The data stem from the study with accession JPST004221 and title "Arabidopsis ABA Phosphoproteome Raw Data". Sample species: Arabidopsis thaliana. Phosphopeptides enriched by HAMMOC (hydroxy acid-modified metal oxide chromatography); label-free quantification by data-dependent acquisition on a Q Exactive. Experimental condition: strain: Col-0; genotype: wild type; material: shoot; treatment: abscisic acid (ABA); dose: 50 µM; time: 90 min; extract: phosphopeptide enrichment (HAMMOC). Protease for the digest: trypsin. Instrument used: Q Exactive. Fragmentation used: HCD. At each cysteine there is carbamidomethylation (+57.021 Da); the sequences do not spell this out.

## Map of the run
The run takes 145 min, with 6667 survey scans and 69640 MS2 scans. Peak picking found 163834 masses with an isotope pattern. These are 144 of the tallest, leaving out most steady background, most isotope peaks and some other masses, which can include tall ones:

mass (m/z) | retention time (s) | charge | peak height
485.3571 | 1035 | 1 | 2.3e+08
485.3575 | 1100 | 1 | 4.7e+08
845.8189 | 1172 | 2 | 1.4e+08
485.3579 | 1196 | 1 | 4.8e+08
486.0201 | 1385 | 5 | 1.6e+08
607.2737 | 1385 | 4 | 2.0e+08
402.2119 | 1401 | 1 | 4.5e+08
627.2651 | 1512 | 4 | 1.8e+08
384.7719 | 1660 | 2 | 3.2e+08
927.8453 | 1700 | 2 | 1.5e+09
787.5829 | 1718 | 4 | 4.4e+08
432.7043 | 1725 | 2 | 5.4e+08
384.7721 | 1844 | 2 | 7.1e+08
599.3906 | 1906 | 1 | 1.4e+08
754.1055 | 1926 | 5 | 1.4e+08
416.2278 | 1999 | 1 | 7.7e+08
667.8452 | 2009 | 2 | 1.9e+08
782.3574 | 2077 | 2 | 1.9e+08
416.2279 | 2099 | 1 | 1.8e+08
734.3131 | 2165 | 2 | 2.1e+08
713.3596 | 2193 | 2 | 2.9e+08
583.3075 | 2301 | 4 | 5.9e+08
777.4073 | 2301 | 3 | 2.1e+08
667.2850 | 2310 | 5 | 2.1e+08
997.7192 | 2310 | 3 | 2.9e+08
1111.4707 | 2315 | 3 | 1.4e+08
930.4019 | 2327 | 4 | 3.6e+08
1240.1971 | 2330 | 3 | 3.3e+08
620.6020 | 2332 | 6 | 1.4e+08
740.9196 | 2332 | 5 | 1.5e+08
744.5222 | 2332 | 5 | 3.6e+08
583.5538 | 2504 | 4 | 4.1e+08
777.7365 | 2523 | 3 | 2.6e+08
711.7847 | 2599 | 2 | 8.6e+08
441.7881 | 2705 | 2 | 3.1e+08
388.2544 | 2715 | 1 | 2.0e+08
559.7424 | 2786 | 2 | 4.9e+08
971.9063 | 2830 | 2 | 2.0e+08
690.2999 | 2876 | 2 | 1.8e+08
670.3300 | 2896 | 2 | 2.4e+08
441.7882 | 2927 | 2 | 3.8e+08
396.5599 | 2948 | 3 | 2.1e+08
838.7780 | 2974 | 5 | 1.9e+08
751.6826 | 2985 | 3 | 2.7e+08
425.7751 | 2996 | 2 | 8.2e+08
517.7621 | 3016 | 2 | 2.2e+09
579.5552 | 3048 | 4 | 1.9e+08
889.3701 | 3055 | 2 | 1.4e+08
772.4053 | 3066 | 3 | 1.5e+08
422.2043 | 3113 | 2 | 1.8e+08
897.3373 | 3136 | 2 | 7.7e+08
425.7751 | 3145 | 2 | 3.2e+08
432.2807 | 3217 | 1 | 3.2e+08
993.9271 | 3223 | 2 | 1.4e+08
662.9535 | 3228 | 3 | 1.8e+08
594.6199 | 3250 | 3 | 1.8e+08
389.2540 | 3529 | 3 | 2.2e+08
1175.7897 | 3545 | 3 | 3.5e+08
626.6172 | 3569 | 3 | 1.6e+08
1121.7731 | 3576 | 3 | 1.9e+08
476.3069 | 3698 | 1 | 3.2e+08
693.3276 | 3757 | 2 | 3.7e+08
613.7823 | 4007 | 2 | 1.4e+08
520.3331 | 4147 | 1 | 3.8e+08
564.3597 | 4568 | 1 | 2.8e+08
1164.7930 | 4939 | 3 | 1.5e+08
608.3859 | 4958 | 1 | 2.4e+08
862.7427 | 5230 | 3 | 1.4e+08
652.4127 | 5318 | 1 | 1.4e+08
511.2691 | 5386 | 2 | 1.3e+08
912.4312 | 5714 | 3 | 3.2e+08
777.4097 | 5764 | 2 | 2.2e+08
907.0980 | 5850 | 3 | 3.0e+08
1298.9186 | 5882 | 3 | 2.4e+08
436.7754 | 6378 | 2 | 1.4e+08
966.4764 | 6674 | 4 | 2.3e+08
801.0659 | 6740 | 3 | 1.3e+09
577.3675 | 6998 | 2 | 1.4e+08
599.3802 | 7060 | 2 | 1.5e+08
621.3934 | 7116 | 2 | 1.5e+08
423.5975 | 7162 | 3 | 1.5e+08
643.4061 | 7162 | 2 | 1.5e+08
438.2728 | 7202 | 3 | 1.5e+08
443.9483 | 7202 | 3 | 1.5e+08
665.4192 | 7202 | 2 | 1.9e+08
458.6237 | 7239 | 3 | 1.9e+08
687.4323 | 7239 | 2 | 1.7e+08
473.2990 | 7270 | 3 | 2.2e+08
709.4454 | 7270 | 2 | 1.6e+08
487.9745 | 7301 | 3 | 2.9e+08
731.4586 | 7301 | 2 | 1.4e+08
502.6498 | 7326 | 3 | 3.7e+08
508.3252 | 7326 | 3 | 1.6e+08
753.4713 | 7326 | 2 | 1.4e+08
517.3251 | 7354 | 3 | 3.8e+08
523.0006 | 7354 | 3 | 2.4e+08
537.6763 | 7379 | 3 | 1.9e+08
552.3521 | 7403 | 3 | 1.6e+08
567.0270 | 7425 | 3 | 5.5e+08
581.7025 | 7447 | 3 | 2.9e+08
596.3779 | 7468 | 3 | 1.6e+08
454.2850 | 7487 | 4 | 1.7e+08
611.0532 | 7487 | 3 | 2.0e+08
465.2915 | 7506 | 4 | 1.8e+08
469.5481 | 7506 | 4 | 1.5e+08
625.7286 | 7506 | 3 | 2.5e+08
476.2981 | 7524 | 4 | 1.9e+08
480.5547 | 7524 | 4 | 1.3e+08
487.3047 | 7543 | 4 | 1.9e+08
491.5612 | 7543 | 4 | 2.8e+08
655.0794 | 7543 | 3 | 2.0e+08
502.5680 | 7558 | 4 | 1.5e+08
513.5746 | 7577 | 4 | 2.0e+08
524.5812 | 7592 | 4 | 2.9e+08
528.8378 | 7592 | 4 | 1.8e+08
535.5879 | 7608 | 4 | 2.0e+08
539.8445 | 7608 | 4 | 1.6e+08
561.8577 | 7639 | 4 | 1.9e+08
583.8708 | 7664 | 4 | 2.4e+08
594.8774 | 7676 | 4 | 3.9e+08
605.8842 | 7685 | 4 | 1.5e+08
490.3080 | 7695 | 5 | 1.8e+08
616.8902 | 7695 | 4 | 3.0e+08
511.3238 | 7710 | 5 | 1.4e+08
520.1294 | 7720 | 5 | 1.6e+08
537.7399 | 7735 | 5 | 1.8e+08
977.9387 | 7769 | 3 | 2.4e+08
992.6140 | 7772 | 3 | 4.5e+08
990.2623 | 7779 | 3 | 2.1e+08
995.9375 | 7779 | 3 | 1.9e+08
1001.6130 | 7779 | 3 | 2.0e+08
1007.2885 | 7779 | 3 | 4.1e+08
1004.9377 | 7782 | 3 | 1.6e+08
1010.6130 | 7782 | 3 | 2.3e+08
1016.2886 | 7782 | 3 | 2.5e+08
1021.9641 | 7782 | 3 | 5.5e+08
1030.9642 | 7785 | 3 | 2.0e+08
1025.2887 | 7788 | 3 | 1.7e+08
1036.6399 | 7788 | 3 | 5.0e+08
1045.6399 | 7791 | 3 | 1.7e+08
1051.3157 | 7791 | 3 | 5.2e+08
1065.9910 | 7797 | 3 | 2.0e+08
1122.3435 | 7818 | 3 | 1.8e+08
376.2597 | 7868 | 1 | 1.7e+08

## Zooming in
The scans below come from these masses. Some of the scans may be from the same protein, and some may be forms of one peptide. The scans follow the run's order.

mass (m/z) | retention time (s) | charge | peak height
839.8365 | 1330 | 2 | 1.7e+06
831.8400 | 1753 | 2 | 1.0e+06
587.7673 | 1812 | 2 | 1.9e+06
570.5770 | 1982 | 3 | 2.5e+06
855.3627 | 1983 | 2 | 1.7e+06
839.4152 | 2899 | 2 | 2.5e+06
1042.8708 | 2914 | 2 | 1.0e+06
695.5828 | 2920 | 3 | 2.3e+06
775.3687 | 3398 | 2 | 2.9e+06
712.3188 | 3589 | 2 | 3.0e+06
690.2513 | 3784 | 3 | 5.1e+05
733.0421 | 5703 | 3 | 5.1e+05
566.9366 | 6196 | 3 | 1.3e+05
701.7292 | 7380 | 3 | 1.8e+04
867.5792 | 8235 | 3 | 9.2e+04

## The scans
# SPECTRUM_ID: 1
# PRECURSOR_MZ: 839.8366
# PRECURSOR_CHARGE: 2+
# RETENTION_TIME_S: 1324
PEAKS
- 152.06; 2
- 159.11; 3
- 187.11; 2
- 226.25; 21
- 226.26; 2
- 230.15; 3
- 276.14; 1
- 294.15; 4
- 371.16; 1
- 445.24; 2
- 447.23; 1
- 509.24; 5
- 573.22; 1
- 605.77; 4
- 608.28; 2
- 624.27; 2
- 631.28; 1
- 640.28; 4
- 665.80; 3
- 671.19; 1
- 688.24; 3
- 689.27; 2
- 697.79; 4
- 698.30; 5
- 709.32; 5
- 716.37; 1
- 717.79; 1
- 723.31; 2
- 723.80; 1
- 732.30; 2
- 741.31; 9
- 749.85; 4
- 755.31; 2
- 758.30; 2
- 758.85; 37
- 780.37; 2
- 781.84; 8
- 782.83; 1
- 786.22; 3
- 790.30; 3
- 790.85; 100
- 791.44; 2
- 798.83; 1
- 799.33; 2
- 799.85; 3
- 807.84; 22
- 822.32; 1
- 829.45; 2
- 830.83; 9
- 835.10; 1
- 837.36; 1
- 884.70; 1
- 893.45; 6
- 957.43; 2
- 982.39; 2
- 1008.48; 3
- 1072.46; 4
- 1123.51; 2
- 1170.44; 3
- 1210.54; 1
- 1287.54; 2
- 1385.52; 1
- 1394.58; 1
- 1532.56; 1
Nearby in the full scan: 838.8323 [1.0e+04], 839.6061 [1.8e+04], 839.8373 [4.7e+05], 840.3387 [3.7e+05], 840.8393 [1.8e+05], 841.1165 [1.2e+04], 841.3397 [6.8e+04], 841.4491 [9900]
Suggested sequence: VSDS[Phospho]SDDLRDSQM[Oxidation]K [confident, 99%]
Matched peaks: 790.85 is parent-H3PO4(2+) | 807.84 is parent-CH4SO(2+) | 830.83 is parent-H2O(2+) | 741.31 is y_13-H3PO4(2+) | 893.45 is y_7 | 509.24 is y_4 | 698.30 is y_12-H3PO4(2+) 13C | 294.15 is y_2 | 640.28 is y_11-H3PO4(2+) | 605.77 is y_10(2+) | 697.79 is y_12-H3PO4(2+) | 1072.46 is b_10-H3PO4 | 1008.48 is y_8 | 790.30 is y_13(2+) | 1170.44 is b_10 | 786.22 is b_7 | 230.15 is y_2-CH4SO | 159.11 is a_2 | 688.24 is b_7-H3PO4 | 689.27 is y_11(2+) | 780.37 is y_6 | 1287.54 is b_12-H3PO4 | 624.27 is y_5 | 445.24 is y_4-CH4SO | 187.11 is b_2 | 758.30 is y_13-CH4SO(2+) | 1123.51 is y_9 | 829.45 is y_7-CH4SO | 957.43 is b_9-H3PO4 | 371.16 is b_4-H3PO4 | 717.79 is b_13-H3PO4(2+) | 276.14 is y_2-H2O | 447.23 is y_7(2+) | 1394.58 is y_12-H3PO4 | 671.19 is b_6 | 573.22 is b_6-H3PO4 | 1532.56 is b_13 | 1385.52 is b_12 | 1210.54 is y_10 | 716.37 is y_6-CH4SO

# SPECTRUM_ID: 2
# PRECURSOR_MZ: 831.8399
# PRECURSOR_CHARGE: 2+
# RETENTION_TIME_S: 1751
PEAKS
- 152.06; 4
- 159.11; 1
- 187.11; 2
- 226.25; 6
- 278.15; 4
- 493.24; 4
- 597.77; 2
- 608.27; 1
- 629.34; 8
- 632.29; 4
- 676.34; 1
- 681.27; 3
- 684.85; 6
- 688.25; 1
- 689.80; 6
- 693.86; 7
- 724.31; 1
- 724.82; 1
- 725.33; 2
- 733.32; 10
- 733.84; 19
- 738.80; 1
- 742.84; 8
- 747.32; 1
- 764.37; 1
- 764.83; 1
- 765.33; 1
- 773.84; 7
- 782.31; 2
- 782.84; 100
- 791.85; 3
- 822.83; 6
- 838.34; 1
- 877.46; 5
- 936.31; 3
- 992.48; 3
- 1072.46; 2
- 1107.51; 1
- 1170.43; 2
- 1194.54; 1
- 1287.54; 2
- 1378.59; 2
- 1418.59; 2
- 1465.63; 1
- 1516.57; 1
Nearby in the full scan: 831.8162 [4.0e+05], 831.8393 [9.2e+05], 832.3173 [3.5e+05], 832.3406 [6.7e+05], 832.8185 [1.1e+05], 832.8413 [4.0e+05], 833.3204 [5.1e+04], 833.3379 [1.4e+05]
Against scan 1, the neutral mass is about 15.99 Da lighter. Shared peaks include that scan's b_2 and b_10. Moved by the same mass: that scan's b_13 to 1516.57, y_2 to 278.15, y_4 to 493.24, y_5 to 608.27, y_6 to 764.37.
Suggested sequence: VSDS[Phospho]SDDLRDSQMK [confident, 99%]
Matched peaks: 782.84 is parent-H3PO4(2+) | 733.32 is y_13-H3PO4(2+) | 822.83 is parent-H2O(2+) | 689.80 is y_12-H3PO4(2+) | 877.46 is y_7 | 632.29 is y_11-H3PO4(2+) | 493.24 is y_4 | 278.15 is y_2 | 681.27 is y_11(2+) | 992.48 is y_8 | 597.77 is y_10(2+) | 782.31 is y_13(2+) | 1072.46 is b_10-H3PO4 | 1418.59 is b_13-H3PO4 | 1287.54 is b_12-H3PO4 | 1378.59 is y_12-H3PO4 | 1170.43 is b_10 | 187.11 is b_2 | 1516.57 is b_13 | 159.11 is a_2 | 1194.54 is y_10 | 764.37 is y_6 | 688.25 is b_7-H3PO4 | 1465.63 is y_13-H3PO4 | 608.27 is y_5 | 1107.51 is y_9

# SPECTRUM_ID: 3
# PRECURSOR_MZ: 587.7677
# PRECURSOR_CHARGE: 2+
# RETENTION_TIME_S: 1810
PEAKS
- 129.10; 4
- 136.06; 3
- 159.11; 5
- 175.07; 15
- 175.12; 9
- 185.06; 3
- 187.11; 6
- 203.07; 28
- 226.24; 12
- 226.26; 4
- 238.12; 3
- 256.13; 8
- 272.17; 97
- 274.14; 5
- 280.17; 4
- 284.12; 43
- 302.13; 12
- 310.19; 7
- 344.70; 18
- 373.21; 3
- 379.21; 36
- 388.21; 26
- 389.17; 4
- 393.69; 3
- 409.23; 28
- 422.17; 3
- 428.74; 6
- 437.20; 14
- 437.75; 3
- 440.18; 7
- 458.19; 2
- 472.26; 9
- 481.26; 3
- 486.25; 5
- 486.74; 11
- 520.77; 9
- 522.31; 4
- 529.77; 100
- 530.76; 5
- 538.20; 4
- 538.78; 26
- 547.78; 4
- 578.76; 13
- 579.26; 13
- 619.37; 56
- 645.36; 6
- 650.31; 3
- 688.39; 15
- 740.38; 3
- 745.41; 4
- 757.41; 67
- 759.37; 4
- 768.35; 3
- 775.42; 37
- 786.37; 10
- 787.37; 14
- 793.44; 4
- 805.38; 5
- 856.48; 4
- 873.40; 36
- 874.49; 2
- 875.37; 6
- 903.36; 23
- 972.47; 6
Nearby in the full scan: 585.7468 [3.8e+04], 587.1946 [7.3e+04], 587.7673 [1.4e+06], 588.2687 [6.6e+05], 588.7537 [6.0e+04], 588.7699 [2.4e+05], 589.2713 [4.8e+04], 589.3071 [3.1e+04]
Suggested sequence: DSVSS[Phospho]PLHPR [confident, 99%]
Matched peaks: 272.17 is y_2 | 619.37 is y_5 | 284.12 is b_3-H2O | 775.42 is y_7-H3PO4 | 873.40 is y_7 | 203.07 is b_2 | 409.23 is y_3 | 538.78 is parent-H3PO4(2+) | 388.21 is y_7-H3PO4(2+) | 903.36 is b_8 | 344.70 is y_6-H3PO4(2+) | 175.07 is a_2 | 688.39 is y_6-H3PO4 | 437.20 is y_7(2+) | 579.26 is parent-H2O(2+) 13C | 578.76 is parent-H2O(2+) | 302.13 is b_3 | 486.74 is y_8(2+) | 786.37 is y_6 | 175.12 is y_1 | 310.19 is y_5(2+) | 972.47 is y_8 | 187.11 is internal-SV | 875.37 is a_8 | 159.11 is internal-SV-CO | 274.14 is a_3 | 805.38 is b_8-H3PO4 | 522.31 is y_4 | 389.17 is b_4 | 185.06 is b_2-H2O | 393.69 is y_6(2+) | 768.35 is y_6-H2O | 481.26 is y_9-H3PO4(2+) | 437.75 is y_8-H3PO4(2+) | 874.49 is y_8-H3PO4 | 458.19 is b_5-H3PO4

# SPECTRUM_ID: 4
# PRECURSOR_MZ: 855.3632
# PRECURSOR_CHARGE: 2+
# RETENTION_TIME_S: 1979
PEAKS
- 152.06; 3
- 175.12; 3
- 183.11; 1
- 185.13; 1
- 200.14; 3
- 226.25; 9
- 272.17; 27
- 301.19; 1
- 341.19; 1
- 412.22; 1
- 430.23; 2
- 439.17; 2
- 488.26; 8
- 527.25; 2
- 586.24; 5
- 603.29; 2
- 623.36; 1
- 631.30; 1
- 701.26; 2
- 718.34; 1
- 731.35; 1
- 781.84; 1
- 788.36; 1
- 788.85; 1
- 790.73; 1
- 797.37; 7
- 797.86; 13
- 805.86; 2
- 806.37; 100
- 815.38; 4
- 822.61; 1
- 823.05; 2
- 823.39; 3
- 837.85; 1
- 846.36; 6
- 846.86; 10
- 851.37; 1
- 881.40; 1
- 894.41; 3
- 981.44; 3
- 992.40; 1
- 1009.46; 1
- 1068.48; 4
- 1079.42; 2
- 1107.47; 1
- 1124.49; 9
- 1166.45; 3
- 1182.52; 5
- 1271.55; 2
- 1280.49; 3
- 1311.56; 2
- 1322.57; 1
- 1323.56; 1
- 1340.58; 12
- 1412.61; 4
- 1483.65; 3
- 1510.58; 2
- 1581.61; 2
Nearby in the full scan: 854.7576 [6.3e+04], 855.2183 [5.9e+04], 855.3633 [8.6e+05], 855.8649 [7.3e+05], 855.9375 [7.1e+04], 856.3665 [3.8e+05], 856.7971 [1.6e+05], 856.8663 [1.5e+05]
Suggested sequence: KATENSSYQDFS[Phospho]PR [confident, 99%]
Matched peaks: 806.37 is parent-H3PO4(2+) | 272.17 is y_2 | 1340.58 is b_12-H3PO4 | 846.86 is parent-NH3(2+) | 1124.49 is b_10 | 488.26 is y_4-H3PO4 | 846.36 is parent-H2O(2+) | 1182.52 is y_10-H3PO4 | 586.24 is y_4 | 1412.61 is y_12-H3PO4 | 1068.48 is y_9-H3PO4 | 1483.65 is y_13-H3PO4 | 981.44 is y_8-H3PO4 | 1166.45 is y_9 | 175.12 is y_1 | 894.41 is y_7-H3PO4 | 1280.49 is y_10 | 200.14 is b_2 | 439.17 is y_3 | 430.23 is b_4 | 1079.42 is y_8 | 1311.56 is y_11-H3PO4 | 603.29 is y_5-H3PO4 | 1510.58 is y_12 | 527.25 is b_5-NH3 | 701.26 is y_5 | 1581.61 is y_13 | 1271.55 is b_11 | 301.19 is b_3 | 992.40 is y_7 | 731.35 is y_6-H3PO4 | 881.40 is b_8 | 1009.46 is b_9 | 341.19 is y_3-H3PO4 | 1107.47 is b_10-NH3 | 412.22 is b_4-H2O | 183.11 is b_2-NH3 | 718.34 is b_7 | 631.30 is b_6

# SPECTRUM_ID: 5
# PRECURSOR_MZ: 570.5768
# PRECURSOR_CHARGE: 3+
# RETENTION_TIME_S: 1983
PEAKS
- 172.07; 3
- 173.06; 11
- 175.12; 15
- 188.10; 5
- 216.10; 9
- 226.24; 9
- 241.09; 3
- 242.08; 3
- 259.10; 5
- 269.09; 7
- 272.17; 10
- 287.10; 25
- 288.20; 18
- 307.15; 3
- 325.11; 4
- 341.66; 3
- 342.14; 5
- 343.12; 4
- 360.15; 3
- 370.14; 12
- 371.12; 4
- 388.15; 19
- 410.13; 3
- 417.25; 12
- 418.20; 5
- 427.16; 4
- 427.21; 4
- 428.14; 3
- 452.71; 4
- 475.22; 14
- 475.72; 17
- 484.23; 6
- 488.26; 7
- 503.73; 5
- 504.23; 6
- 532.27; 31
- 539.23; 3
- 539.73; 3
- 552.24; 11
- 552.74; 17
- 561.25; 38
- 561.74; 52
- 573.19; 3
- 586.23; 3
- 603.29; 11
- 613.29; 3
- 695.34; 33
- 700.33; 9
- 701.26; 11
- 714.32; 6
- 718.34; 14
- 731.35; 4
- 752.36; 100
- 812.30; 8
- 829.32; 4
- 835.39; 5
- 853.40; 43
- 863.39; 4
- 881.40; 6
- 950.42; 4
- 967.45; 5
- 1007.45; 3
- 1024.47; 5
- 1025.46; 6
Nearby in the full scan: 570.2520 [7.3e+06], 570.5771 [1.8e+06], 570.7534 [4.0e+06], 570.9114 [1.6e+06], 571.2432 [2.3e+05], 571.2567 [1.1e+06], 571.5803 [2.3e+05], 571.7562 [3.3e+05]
Same neutral mass as scan 4, at another charge and at about the same time. Recurring here: scan 4's b_7, b_8, y_1, y_2, y_4 and y_5.
Suggested sequence: KATENSSYQDFS[Phospho]PR [probable, 90%]
Matched peaks: 853.40 is a_8 | 175.12 is y_1 | 718.34 is b_7 | 701.26 is y_5 | 603.29 is y_5-H3PO4 | 272.17 is y_2 | 700.33 is b_7-H2O | 812.30 is y_6-NH3 | 488.26 is y_4-H3PO4 | 881.40 is b_8 | 731.35 is y_6-H3PO4 | 863.39 is b_8-H2O | 829.32 is y_6 | 586.23 is y_4 | 307.15 is b_6-H2O(2+) | 613.29 is b_6-H2O

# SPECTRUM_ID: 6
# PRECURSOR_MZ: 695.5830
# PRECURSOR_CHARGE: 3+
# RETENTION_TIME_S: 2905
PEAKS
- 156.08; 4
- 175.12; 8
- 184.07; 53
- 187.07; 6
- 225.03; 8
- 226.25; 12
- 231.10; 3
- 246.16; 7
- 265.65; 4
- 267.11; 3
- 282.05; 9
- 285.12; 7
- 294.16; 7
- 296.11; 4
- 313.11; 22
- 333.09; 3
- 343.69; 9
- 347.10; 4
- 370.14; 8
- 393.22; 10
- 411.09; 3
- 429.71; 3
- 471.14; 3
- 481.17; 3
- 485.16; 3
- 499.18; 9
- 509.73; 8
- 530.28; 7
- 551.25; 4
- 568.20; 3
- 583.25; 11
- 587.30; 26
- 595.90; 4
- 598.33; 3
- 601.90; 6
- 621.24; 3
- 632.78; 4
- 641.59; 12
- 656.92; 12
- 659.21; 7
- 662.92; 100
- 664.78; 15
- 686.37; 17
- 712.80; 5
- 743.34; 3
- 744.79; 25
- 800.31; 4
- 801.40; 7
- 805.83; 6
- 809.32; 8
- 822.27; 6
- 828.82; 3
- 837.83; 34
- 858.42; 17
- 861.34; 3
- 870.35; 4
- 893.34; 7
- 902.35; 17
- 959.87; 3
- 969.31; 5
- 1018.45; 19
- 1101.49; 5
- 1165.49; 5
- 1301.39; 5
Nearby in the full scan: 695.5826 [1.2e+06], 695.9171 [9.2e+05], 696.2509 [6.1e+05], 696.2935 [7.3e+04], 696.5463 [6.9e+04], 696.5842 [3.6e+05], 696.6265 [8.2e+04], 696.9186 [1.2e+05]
Suggested sequence: S[Phospho]GGEGECYM[Oxidation]CGDVGHFAR [confident, 99%]
Matched peaks: 662.92 is parent-H3PO4(3+) | 184.07 is b_3-H3PO4 | 837.83 is y_14(2+) | 587.30 is y_5 | 744.79 is y_12(2+) | 313.11 is b_4-H3PO4 | 1018.45 is y_9 | 902.35 is y_15(2+) | 686.37 is y_6 | 858.42 is y_8 | 664.78 is y_11(2+) | 583.25 is y_10(2+) | 393.22 is y_3 | 499.18 is b_6-H3PO4 | 282.05 is b_3 | 343.69 is y_6(2+) | 225.03 is b_2 | 509.73 is y_9(2+) | 370.14 is b_5-H3PO4 | 175.12 is y_1 | 809.32 is y_13(2+) | 659.21 is b_7-H3PO4 | 893.34 is y_15-H2O(2+) | 246.16 is y_2 | 530.28 is y_4 | 801.40 is y_7 | 294.16 is y_5(2+) | 601.90 is y_15(3+) | 822.27 is b_8-H3PO4 | 805.83 is y_14-CH4SO(2+) | 187.07 is internal-GE | 1301.39 is b_12-H3PO4 | 1165.49 is y_10 | 1101.49 is y_10-CH4SO | 712.80 is y_12-CH4SO(2+) | 969.31 is b_9-H3PO4 | 632.78 is y_11-CH4SO(2+) | 265.65 is y_4(2+) | 347.10 is internal-GEC | 870.35 is y_15-CH4SO(2+) | 551.25 is y_10-CH4SO(2+) | 800.31 is y_13-H2O(2+) | 333.09 is internal-CGD | 411.09 is b_4 | 828.82 is y_14-H2O(2+) | 429.71 is y_8(2+) | 471.14 is internal-CYM[Oxidation]

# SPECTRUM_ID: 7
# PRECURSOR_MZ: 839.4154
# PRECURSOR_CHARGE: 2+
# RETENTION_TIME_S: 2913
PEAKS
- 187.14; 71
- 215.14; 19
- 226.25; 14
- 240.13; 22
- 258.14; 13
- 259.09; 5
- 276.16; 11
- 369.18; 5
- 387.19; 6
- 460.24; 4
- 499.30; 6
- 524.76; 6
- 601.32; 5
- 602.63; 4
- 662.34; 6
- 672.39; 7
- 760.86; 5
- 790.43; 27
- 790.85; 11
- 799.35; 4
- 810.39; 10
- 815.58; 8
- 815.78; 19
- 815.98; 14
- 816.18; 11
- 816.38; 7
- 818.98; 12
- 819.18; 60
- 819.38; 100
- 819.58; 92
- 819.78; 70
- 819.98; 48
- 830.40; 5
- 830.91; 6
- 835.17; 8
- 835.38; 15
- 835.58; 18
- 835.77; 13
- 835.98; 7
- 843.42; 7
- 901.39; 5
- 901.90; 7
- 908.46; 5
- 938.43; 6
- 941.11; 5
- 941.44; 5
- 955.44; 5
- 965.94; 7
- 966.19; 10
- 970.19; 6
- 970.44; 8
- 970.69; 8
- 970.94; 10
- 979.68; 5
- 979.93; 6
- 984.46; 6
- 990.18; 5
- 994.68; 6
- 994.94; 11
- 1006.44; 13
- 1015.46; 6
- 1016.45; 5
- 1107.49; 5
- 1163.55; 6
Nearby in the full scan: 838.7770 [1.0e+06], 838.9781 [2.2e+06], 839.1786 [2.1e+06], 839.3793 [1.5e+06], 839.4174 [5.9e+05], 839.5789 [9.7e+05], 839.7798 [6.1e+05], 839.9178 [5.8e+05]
Suggested sequence: KIDTLTPQDS[Phospho]PQRV [possible, 60%]
Matched peaks: 790.43 is parent-H3PO4(2+) | 1006.44 is y_8 | 672.39 is b_6 | 499.30 is y_4 | 830.91 is parent-NH3(2+) | 830.40 is parent-H2O(2+) | 908.46 is y_8-H3PO4 | 1107.49 is y_9

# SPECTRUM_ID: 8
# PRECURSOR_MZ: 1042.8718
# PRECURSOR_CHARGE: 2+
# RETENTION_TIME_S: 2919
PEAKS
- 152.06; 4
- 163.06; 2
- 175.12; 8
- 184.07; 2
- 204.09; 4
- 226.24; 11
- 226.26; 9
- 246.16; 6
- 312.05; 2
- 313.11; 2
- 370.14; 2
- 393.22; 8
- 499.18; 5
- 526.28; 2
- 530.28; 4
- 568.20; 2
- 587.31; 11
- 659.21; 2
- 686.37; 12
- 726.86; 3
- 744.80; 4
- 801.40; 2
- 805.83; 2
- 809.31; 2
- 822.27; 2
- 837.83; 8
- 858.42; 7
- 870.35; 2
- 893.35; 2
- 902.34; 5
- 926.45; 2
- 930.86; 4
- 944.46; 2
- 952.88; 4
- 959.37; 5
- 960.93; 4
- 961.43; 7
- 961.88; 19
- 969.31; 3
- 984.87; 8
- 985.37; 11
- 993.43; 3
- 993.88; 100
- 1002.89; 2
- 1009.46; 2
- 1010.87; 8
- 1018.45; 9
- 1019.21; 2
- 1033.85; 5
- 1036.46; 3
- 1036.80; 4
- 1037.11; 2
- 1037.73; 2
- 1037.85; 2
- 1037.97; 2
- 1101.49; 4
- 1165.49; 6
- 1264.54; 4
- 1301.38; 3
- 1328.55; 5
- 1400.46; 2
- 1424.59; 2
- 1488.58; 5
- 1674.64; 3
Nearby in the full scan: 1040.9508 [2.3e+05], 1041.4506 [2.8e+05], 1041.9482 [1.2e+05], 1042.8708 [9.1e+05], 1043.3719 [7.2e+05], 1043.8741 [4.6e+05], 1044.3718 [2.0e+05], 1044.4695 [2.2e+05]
Same neutral mass as scan 6, in a different charge state and at about the same time. The peaks in common include that scan's y_7, y_8, y_9, y_10, y_12(2+), y_13(2+), y_14(2+) and y_15(2+).
Suggested sequence: S[Phospho]GGEGECYM[Oxidation]CGDVGHFAR [confident, 99%]
Matched peaks: 993.88 is parent-H3PO4(2+) | 686.37 is y_6 | 587.31 is y_5 | 1018.45 is y_9 | 175.12 is y_1 | 1010.87 is parent-CH4SO(2+) | 837.83 is y_14(2+) | 393.22 is y_3 | 858.42 is y_8 | 1165.49 is y_10 | 246.16 is y_2 | 1328.55 is y_11 | 1488.58 is y_12 | 959.37 is y_17(2+) | 902.34 is y_15(2+) | 499.18 is b_6-H3PO4 | 744.80 is y_12(2+) | 1101.49 is y_10-CH4SO | 530.28 is y_4 | 930.86 is y_16(2+) | 969.31 is b_9-H3PO4 | 1674.64 is y_14 | 1301.38 is b_12-H3PO4 | 1424.59 is y_12-CH4SO | 805.83 is y_14-CH4SO(2+) | 801.40 is y_7 | 893.35 is y_15-H2O(2+) | 659.21 is b_7-H3PO4 | 822.27 is b_8-H3PO4 | 313.11 is b_4-H3PO4 | 870.35 is y_15-CH4SO(2+) | 370.14 is b_5-H3PO4 | 809.31 is y_13(2+) | 1400.46 is b_13-H3PO4 | 184.07 is b_3-H3PO4

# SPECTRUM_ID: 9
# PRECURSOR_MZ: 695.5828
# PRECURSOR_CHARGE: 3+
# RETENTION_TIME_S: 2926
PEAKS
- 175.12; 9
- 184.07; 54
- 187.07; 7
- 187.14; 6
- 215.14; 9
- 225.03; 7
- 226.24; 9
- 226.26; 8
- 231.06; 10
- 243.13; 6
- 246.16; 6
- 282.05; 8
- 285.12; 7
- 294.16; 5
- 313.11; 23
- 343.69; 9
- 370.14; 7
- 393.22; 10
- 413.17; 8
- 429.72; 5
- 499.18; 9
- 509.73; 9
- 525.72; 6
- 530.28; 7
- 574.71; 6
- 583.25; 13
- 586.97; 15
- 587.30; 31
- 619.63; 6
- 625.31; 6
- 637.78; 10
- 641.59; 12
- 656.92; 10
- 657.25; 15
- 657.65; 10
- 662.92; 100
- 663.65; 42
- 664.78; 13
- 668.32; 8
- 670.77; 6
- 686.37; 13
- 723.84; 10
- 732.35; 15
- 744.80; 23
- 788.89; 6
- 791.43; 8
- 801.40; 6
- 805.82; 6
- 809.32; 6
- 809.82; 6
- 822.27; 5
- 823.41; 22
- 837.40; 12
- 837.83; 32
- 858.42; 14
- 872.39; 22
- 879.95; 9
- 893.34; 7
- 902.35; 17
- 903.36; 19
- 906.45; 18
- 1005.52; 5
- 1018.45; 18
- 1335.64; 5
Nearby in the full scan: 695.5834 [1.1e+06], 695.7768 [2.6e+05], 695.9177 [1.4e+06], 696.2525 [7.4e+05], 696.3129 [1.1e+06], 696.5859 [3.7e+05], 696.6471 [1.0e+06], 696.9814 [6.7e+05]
Same precursor as scan 6 and at about the same time. The peaks in common include that scan's y_9, y_9(2+), y_10(2+), y_11(2+), y_12(2+), y_13(2+), y_14(2+) and y_15(2+).
Suggested sequence: S[Phospho]GGEGECYM[Oxidation]CGDVGHFAR [confident, 99%]
Matched peaks: 662.92 is parent-H3PO4(3+) | 184.07 is b_3-H3PO4 | 837.83 is y_14(2+) | 587.30 is y_5 | 744.80 is y_12(2+) | 313.11 is b_4-H3PO4 | 1018.45 is y_9 | 902.35 is y_15(2+) | 858.42 is y_8 | 664.78 is y_11(2+) | 686.37 is y_6 | 583.25 is y_10(2+) | 393.22 is y_3 | 175.12 is y_1 | 509.73 is y_9(2+) | 499.18 is b_6-H3PO4 | 343.69 is y_6(2+) | 282.05 is b_3 | 893.34 is y_15-H2O(2+) | 225.03 is b_2 | 530.28 is y_4 | 370.14 is b_5-H3PO4 | 187.07 is internal-GE | 809.82 is y_13(2+) 13C | 801.40 is y_7 | 805.82 is y_14-CH4SO(2+) | 809.32 is y_13(2+) | 246.16 is y_2 | 822.27 is b_8-H3PO4 | 294.16 is y_5(2+) | 429.72 is y_8(2+)

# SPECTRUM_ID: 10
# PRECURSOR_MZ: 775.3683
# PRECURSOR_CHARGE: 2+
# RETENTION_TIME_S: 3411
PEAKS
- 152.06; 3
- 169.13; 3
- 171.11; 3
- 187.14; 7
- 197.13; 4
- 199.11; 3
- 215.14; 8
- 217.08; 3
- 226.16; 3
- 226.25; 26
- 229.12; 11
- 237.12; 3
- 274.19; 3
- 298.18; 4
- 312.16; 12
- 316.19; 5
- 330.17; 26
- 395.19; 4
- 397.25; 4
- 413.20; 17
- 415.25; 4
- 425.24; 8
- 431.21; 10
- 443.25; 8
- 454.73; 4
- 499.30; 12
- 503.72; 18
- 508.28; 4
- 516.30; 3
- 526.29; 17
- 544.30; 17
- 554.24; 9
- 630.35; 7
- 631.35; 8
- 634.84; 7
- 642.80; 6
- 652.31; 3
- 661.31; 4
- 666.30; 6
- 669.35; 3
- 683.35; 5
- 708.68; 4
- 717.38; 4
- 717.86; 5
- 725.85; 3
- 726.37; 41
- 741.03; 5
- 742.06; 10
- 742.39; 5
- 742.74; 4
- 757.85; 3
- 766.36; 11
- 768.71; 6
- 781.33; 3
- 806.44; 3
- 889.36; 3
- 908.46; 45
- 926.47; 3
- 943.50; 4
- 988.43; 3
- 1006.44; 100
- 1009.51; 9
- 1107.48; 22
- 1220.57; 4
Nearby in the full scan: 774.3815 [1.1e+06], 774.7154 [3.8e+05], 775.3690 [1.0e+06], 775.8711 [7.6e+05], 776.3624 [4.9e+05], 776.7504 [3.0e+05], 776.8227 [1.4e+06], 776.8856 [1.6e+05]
Suggested sequence: IDTLTPQDS[Phospho]PQRV [confident, 99%]
Matched peaks: 1006.44 is y_8 | 908.46 is y_8-H3PO4 | 330.17 is b_3 | 1107.48 is y_9 | 503.72 is y_8(2+) | 544.30 is b_5 | 526.29 is b_5-H2O | 312.16 is b_3-H2O | 499.30 is y_4 | 766.36 is parent-H2O(2+) | 229.12 is b_2 | 431.21 is internal-DTLT | 1009.51 is y_9-H3PO4 | 554.24 is y_9(2+) | 215.14 is internal-TL | 443.25 is b_4 | 425.24 is b_4-H2O | 187.14 is internal-TL-CO | 666.30 is y_5 | 316.19 is internal-TLT | 683.35 is y_6-H3PO4 | 197.13 is internal-TL-H2O | 415.25 is a_4 | 1220.57 is y_10 | 661.31 is y_11(2+) | 454.73 is y_8-H3PO4(2+) | 298.18 is internal-TLT-H2O | 652.31 is y_11-H2O(2+) | 199.11 is internal-TP | 781.33 is y_6 | 516.30 is a_5 | 217.08 is internal-DT | 274.19 is y_2 | 988.43 is y_8-H2O | 171.11 is internal-TP-CO

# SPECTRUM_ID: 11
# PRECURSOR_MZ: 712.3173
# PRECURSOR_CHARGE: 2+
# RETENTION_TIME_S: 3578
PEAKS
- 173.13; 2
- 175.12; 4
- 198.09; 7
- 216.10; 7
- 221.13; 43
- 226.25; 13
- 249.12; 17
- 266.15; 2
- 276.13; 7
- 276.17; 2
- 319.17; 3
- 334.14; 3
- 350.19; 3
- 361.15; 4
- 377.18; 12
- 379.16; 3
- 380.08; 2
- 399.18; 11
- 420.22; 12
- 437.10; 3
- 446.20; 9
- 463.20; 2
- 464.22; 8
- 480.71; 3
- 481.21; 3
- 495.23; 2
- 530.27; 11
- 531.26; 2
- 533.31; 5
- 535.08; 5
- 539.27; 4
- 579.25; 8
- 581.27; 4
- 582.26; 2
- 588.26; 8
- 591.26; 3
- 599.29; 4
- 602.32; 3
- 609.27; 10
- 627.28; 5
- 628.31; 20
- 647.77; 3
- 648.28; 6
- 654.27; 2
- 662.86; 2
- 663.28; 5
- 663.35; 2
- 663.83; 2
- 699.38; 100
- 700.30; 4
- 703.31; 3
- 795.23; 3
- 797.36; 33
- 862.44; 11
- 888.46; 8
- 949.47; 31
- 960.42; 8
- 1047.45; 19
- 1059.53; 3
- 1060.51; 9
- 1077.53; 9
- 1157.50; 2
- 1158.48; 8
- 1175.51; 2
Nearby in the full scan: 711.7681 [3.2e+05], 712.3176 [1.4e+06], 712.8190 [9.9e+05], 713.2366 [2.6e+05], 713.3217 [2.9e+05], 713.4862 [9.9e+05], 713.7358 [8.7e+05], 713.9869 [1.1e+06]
Suggested sequence: TFQSYPS[Phospho]IGSTR [confident, 99%]
Matched peaks: 699.38 is y_7-H3PO4 | 221.13 is a_2 | 797.36 is y_7 | 949.47 is y_9-H3PO4 | 1047.45 is y_9 | 249.12 is b_2 | 420.22 is y_4 | 377.18 is b_3 | 862.44 is y_8-H3PO4 | 399.18 is y_7(2+) | 609.27 is b_5-H2O | 1077.53 is y_10-H3PO4 | 446.20 is b_4-H2O | 1158.48 is y_10-NH3 | 960.42 is y_8 | 588.26 is y_10(2+) | 464.22 is b_4 | 579.25 is y_10-H2O(2+) | 216.10 is internal-QS | 276.13 is internal-FQ | 198.09 is internal-QS-H2O | 533.31 is y_5 | 627.28 is b_5 | 361.15 is internal-QSY-H2O | 175.12 is y_1 | 539.27 is y_10-H3PO4(2+) | 700.30 is y_6 | 599.29 is a_5 | 703.31 is parent-H2O(2+) | 379.16 is internal-QSY | 350.19 is y_7-H3PO4(2+) | 602.32 is y_6-H3PO4 | 480.71 is y_8(2+) | 1175.51 is y_10 | 1157.50 is y_10-H2O | 276.17 is y_2

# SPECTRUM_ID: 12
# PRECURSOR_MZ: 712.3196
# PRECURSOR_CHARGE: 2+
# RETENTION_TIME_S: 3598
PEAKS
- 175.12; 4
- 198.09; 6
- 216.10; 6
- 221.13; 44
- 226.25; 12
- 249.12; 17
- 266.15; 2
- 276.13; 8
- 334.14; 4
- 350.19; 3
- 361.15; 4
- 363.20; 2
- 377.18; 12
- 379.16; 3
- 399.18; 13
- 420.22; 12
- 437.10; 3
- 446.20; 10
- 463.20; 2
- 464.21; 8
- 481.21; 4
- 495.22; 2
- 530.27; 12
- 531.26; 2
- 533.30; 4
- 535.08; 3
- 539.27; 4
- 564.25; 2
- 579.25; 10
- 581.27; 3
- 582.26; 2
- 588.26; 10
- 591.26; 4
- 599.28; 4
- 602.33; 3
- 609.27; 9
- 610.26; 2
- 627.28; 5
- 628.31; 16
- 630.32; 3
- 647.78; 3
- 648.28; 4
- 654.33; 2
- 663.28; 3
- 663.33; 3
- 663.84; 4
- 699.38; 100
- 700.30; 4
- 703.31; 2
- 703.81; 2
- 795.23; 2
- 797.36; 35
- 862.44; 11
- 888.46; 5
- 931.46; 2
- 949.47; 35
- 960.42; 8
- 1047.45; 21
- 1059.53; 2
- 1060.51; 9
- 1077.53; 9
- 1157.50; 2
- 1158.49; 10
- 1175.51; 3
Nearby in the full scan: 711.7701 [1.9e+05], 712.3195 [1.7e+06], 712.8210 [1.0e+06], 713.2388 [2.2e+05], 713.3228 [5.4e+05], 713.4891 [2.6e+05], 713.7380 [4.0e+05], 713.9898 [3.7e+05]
The same precursor as scan 11 and at about the same time. Shared peaks include scan 11's y_5, y_6, y_7, y_7(2+), y_8, y_9, y_10 and y_10(2+).
Suggested sequence: TFQSYPS[Phospho]IGSTR [confident, 99%]
Matched peaks: 699.38 is y_7-H3PO4 | 221.13 is a_2 | 949.47 is y_9-H3PO4 | 797.36 is y_7 | 1047.45 is y_9 | 249.12 is b_2 | 399.18 is y_7(2+) | 420.22 is y_4 | 377.18 is b_3 | 862.44 is y_8-H3PO4 | 588.26 is y_10(2+) | 446.20 is b_4-H2O | 1158.49 is y_10-NH3 | 579.25 is y_10-H2O(2+) | 1077.53 is y_10-H3PO4 | 609.27 is b_5-H2O | 464.21 is b_4 | 960.42 is y_8 | 276.13 is internal-FQ | 216.10 is internal-QS | 198.09 is internal-QS-H2O | 627.28 is b_5 | 361.15 is internal-QSY-H2O | 175.12 is y_1 | 599.28 is a_5 | 700.30 is y_6 | 539.27 is y_10-H3PO4(2+) | 533.30 is y_5 | 663.33 is parent-H3PO4(2+) | 350.19 is y_7-H3PO4(2+) | 602.33 is y_6-H3PO4 | 379.16 is internal-QSY | 1175.51 is y_10 | 703.81 is parent-H2O(2+) 13C | 703.31 is parent-H2O(2+) | 1157.50 is y_10-H2O | 363.20 is y_3

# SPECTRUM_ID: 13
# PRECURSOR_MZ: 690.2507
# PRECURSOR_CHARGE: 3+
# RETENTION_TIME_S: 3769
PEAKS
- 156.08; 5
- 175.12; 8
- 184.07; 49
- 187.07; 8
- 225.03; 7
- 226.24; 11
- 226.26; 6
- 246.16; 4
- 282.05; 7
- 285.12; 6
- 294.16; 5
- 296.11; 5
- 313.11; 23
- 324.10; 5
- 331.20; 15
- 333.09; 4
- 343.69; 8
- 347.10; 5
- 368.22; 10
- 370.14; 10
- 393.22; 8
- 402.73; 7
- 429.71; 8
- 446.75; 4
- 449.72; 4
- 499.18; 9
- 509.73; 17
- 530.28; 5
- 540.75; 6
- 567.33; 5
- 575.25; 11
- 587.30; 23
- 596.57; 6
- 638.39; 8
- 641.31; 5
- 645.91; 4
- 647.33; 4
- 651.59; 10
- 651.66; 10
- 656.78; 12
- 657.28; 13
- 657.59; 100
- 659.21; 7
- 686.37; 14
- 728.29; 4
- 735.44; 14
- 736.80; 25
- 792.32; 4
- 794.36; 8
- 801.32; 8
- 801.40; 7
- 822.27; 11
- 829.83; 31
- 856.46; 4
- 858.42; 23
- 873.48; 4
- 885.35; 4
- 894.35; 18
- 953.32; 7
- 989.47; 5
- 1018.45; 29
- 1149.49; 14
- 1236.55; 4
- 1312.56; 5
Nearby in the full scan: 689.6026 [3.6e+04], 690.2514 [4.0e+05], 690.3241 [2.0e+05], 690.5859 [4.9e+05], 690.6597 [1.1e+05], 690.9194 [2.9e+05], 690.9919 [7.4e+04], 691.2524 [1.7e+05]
Relative to scan 9, the neutral mass is about 16.00 Da lighter. Recurring here: that scan's y_5(2+), y_6, y_6(2+), y_7, y_8, y_8(2+), y_9 and y_9(2+). Moved by the same mass, divided by the ion's charge: scan 9's y_10(2+) to 575.25, y_11(2+) to 656.78, y_12(2+) to 736.80, y_13(2+) to 801.32, y_14(2+) to 829.83.
Suggested sequence: S[Phospho]GGEGECYMCGDVGHFAR [confident, 99%]
Matched peaks: 657.59 is parent-H3PO4(3+) | 184.07 is b_3-H3PO4 | 829.83 is y_14(2+) | 1018.45 is y_9 | 736.80 is y_12(2+) | 587.30 is y_5 | 313.11 is b_4-H3PO4 | 858.42 is y_8 | 894.35 is y_15(2+) | 509.73 is y_9(2+) | 1149.49 is y_10 | 686.37 is y_6 | 657.28 is y_11(2+) 13C | 656.78 is y_11(2+) | 575.25 is y_10(2+) | 822.27 is b_8-H3PO4 | 370.14 is b_5-H3PO4 | 499.18 is b_6-H3PO4 | 429.71 is y_8(2+) | 801.32 is y_13(2+) | 393.22 is y_3 | 187.07 is internal-GE | 175.12 is y_1 | 343.69 is y_6(2+) | 953.32 is b_9-H3PO4 | 225.03 is b_2 | 282.05 is b_3 | 659.21 is b_7-H3PO4 | 801.40 is y_7 | 596.57 is y_15(3+) | 296.11 is internal-CY-CO | 530.28 is y_4 | 1312.56 is y_11 | 294.16 is y_5(2+) | 347.10 is internal-GEC | 324.10 is internal-CY | 333.09 is internal-CGD | 246.16 is y_2 | 885.35 is y_15-H2O(2+) | 792.32 is y_13-H2O(2+) | 728.29 is y_12-NH3(2+)

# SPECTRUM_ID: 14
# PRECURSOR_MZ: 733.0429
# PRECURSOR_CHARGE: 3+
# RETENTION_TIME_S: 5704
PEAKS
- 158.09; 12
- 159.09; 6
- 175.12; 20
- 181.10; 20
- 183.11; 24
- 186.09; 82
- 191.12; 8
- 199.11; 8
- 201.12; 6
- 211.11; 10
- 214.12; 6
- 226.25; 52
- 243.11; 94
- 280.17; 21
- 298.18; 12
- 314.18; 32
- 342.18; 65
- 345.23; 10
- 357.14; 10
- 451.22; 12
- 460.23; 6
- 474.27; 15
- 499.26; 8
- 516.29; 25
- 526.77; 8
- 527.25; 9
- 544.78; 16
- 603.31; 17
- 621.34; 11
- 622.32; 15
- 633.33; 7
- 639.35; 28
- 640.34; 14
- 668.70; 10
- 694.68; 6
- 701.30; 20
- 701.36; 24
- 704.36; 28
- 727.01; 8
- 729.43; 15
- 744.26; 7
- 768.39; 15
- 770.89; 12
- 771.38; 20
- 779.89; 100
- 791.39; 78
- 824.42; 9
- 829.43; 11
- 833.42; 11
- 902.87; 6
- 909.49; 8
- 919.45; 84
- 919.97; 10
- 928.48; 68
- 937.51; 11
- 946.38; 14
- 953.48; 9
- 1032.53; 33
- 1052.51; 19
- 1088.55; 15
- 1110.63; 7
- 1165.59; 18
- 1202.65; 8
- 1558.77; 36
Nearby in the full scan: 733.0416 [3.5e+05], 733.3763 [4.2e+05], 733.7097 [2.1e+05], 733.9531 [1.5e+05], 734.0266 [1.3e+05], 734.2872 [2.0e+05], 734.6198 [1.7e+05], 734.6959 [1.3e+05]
Suggested sequence: NAGVPTVPGSDGLLQSTEEAVR [confident, 99%]
Matched peaks: 779.89 is y_15(2+) | 243.11 is b_3 | 919.45 is y_8 | 186.09 is b_2 | 791.39 is y_7 | 928.48 is y_18(2+) | 342.18 is b_4 | 1558.77 is y_15 | 1032.53 is y_9 | 314.18 is a_4 | 704.36 is y_6 | 639.35 is b_7 | 183.11 is internal-TV-H2O | 280.17 is internal-VPT-H2O | 175.12 is y_1 | 181.10 is internal-PT-H2O | 771.38 is y_15-NH3(2+) | 1052.51 is b_12 | 1165.59 is b_13 | 603.31 is y_5 | 474.27 is y_4 | 622.32 is b_7-NH3 | 451.22 is y_8-H2O(2+) | 158.09 is a_2 | 770.89 is y_15-H2O(2+) | 298.18 is internal-VPT | 829.43 is y_16(2+) | 621.34 is b_7-H2O | 357.14 is internal-PGSD | 345.23 is y_3 | 199.11 is internal-PT | 1202.65 is y_11 | 201.12 is internal-TV | 460.23 is y_8(2+)

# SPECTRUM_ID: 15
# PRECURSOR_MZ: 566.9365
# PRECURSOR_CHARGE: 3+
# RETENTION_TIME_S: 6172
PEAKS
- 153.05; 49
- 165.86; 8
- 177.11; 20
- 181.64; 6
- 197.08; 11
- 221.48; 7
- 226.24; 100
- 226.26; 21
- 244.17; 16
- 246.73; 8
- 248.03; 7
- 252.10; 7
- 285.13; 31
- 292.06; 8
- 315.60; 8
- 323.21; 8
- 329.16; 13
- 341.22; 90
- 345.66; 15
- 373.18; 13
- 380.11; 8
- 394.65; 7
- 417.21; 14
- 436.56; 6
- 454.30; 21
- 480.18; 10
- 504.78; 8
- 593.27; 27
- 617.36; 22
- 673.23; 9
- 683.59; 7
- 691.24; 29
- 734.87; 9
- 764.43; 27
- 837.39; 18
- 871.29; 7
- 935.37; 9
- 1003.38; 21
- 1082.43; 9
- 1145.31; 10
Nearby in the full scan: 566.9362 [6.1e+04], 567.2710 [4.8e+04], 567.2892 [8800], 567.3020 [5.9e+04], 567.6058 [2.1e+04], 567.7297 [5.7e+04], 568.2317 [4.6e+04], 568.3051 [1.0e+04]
Suggested sequence: S[Phospho]TGHDLPFFYLPPK [likely, 80%] / ST[Phospho]GHDLPFFYLPPK [unlikely, 20%]
The peaks do not settle the modification site.
Matched peaks for the first candidate: 341.22 is y_3 | 691.24 is b_6 | 593.27 is b_6-H3PO4 | 764.43 is y_6 | 617.36 is y_5 | 454.30 is y_4 | 837.39 is b_8-H3PO4 | 244.17 is y_2 | 345.66 is b_7-H3PO4(2+) | 480.18 is b_5-H3PO4 | 1082.43 is b_9 | 673.23 is b_6-H2O | 935.37 is b_8 | 323.21 is y_3-H2O | 504.78 is y_8(2+) | 394.65 is b_7(2+)

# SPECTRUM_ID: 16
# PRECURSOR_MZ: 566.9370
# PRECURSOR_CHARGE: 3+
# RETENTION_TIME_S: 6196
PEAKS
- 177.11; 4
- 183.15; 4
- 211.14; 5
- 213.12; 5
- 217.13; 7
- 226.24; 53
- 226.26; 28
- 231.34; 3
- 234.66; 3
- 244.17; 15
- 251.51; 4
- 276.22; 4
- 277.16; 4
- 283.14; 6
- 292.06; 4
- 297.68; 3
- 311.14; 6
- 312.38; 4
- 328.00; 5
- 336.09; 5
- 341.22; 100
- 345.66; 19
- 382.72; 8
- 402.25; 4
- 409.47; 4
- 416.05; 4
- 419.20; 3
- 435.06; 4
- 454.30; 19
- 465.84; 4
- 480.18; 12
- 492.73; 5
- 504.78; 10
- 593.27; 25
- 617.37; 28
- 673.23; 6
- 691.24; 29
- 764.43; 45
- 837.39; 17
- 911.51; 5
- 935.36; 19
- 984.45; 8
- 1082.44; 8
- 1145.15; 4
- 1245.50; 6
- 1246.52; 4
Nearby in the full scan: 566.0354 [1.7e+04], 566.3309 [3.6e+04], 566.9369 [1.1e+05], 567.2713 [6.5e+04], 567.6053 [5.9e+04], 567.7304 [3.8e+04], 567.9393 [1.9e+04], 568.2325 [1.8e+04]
Suggested sequence: S[Phospho]TGHDLPFFYLPPK [likely, 80%] / ST[Phospho]GHDLPFFYLPPK [unlikely, 15%]
The peaks do not settle the modification site.
Matched peaks for the first candidate: 341.22 is y_3 | 764.43 is y_6 | 691.24 is b_6 | 617.37 is y_5 | 593.27 is b_6-H3PO4 | 935.36 is b_8 | 454.30 is y_4 | 345.66 is b_7-H3PO4(2+) | 837.39 is b_8-H3PO4 | 244.17 is y_2 | 480.18 is b_5-H3PO4 | 504.78 is y_8(2+) | 1082.44 is b_9 | 984.45 is b_9-H3PO4 | 382.72 is y_6(2+) | 311.14 is internal-FY | 1245.50 is b_10 | 673.23 is b_6-H2O | 911.51 is y_7 | 492.73 is b_9-H3PO4(2+) | 211.14 is internal-LP | 277.16 is internal-YL | 183.15 is internal-LP-CO | 419.20 is b_8-H3PO4(2+)

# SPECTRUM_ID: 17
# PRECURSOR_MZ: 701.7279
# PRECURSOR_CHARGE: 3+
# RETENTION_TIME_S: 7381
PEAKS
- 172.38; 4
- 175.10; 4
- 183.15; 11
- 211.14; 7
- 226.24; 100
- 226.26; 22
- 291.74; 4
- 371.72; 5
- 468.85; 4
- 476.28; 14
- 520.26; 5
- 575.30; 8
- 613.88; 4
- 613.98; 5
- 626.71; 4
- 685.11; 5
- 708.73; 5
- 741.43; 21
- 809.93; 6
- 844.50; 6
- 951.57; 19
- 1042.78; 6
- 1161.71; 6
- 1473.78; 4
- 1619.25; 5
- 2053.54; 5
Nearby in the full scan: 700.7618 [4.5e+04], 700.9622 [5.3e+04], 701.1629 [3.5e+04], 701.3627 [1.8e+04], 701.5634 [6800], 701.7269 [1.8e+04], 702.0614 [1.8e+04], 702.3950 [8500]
Suggested sequence: S[Phospho]PSAVPLPLPLPLPEVAGIR [possible, 55%]
Matched peaks: 741.43 is y_7 | 951.57 is y_9 | 476.28 is y_9(2+) | 1161.71 is y_11 | 844.50 is b_9-H3PO4

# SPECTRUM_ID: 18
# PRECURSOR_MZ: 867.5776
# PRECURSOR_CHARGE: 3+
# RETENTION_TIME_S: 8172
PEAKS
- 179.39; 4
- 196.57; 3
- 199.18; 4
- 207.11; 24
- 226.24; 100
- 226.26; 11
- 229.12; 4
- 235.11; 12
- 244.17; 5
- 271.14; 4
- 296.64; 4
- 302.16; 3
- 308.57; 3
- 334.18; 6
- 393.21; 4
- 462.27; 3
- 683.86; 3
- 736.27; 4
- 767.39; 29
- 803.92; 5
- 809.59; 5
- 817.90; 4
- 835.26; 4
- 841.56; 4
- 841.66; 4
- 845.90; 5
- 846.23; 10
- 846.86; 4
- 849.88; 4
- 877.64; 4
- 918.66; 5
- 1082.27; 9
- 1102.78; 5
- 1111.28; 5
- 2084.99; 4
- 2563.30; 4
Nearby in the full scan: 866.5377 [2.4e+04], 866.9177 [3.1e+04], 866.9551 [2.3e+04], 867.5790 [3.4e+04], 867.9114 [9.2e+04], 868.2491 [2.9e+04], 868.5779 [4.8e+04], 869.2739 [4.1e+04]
Suggested sequence: unidentified

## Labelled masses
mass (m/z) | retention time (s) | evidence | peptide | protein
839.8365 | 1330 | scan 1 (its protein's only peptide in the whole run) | VSDS[Phospho]SDDLRDSQM[Oxidation]K | QUA2 (rests on one peptide)
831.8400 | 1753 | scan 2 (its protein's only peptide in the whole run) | VSDS[Phospho]SDDLRDSQMK | QUA2 (rests on one peptide)
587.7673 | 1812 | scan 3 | DSVSS[Phospho]PLHPR | MAPKKK5
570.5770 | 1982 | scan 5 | KATENSSYQDFS[Phospho]PR | MAPKKK5
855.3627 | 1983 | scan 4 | KATENSSYQDFS[Phospho]PR | MAPKKK5
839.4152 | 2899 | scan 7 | KIDTLTPQDS[Phospho]PQRV (uncertain) | tRNA-dihydrouridine(16/17) synthase [NAD(P)(+)] (A0A178U7R5), if the peptide is right
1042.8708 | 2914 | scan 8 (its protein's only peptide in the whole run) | S[Phospho]GGEGECYM[Oxidation]CGDVGHFAR | CSP3 (rests on one peptide)
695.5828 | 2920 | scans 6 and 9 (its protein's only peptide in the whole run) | S[Phospho]GGEGECYM[Oxidation]CGDVGHFAR | CSP3 (rests on one peptide)
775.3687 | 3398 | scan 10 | IDTLTPQDS[Phospho]PQRV | tRNA-dihydrouridine(16/17) synthase [NAD(P)(+)] (A0A178U7R5)
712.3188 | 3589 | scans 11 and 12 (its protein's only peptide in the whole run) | TFQSYPS[Phospho]IGSTR | EML2 (rests on one peptide)
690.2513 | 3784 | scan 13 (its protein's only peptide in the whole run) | S[Phospho]GGEGECYMCGDVGHFAR | CSP3 (rests on one peptide)
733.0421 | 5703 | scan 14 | NAGVPTVPGSDGLLQSTEEAVR | CAC2
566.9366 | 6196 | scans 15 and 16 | S[Phospho]TGHDLPFFYLPPK (site uncertain) | MAPKKK5
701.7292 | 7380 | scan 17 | S[Phospho]PSAVPLPLPLPLPEVAGIR (uncertain) | MAPKKK5, if the peptide is right
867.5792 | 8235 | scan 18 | no label | -

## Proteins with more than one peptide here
- Scans 3, 4, 5, 15 and 16: 3 peptides of Mitogen-activated protein kinase kinase kinase 5 (MAPKKK5, Q9C5H5). These scans cover residues 159-172, 202-215 and 285-294 of its 716 residues. Scan 17 may belong here too.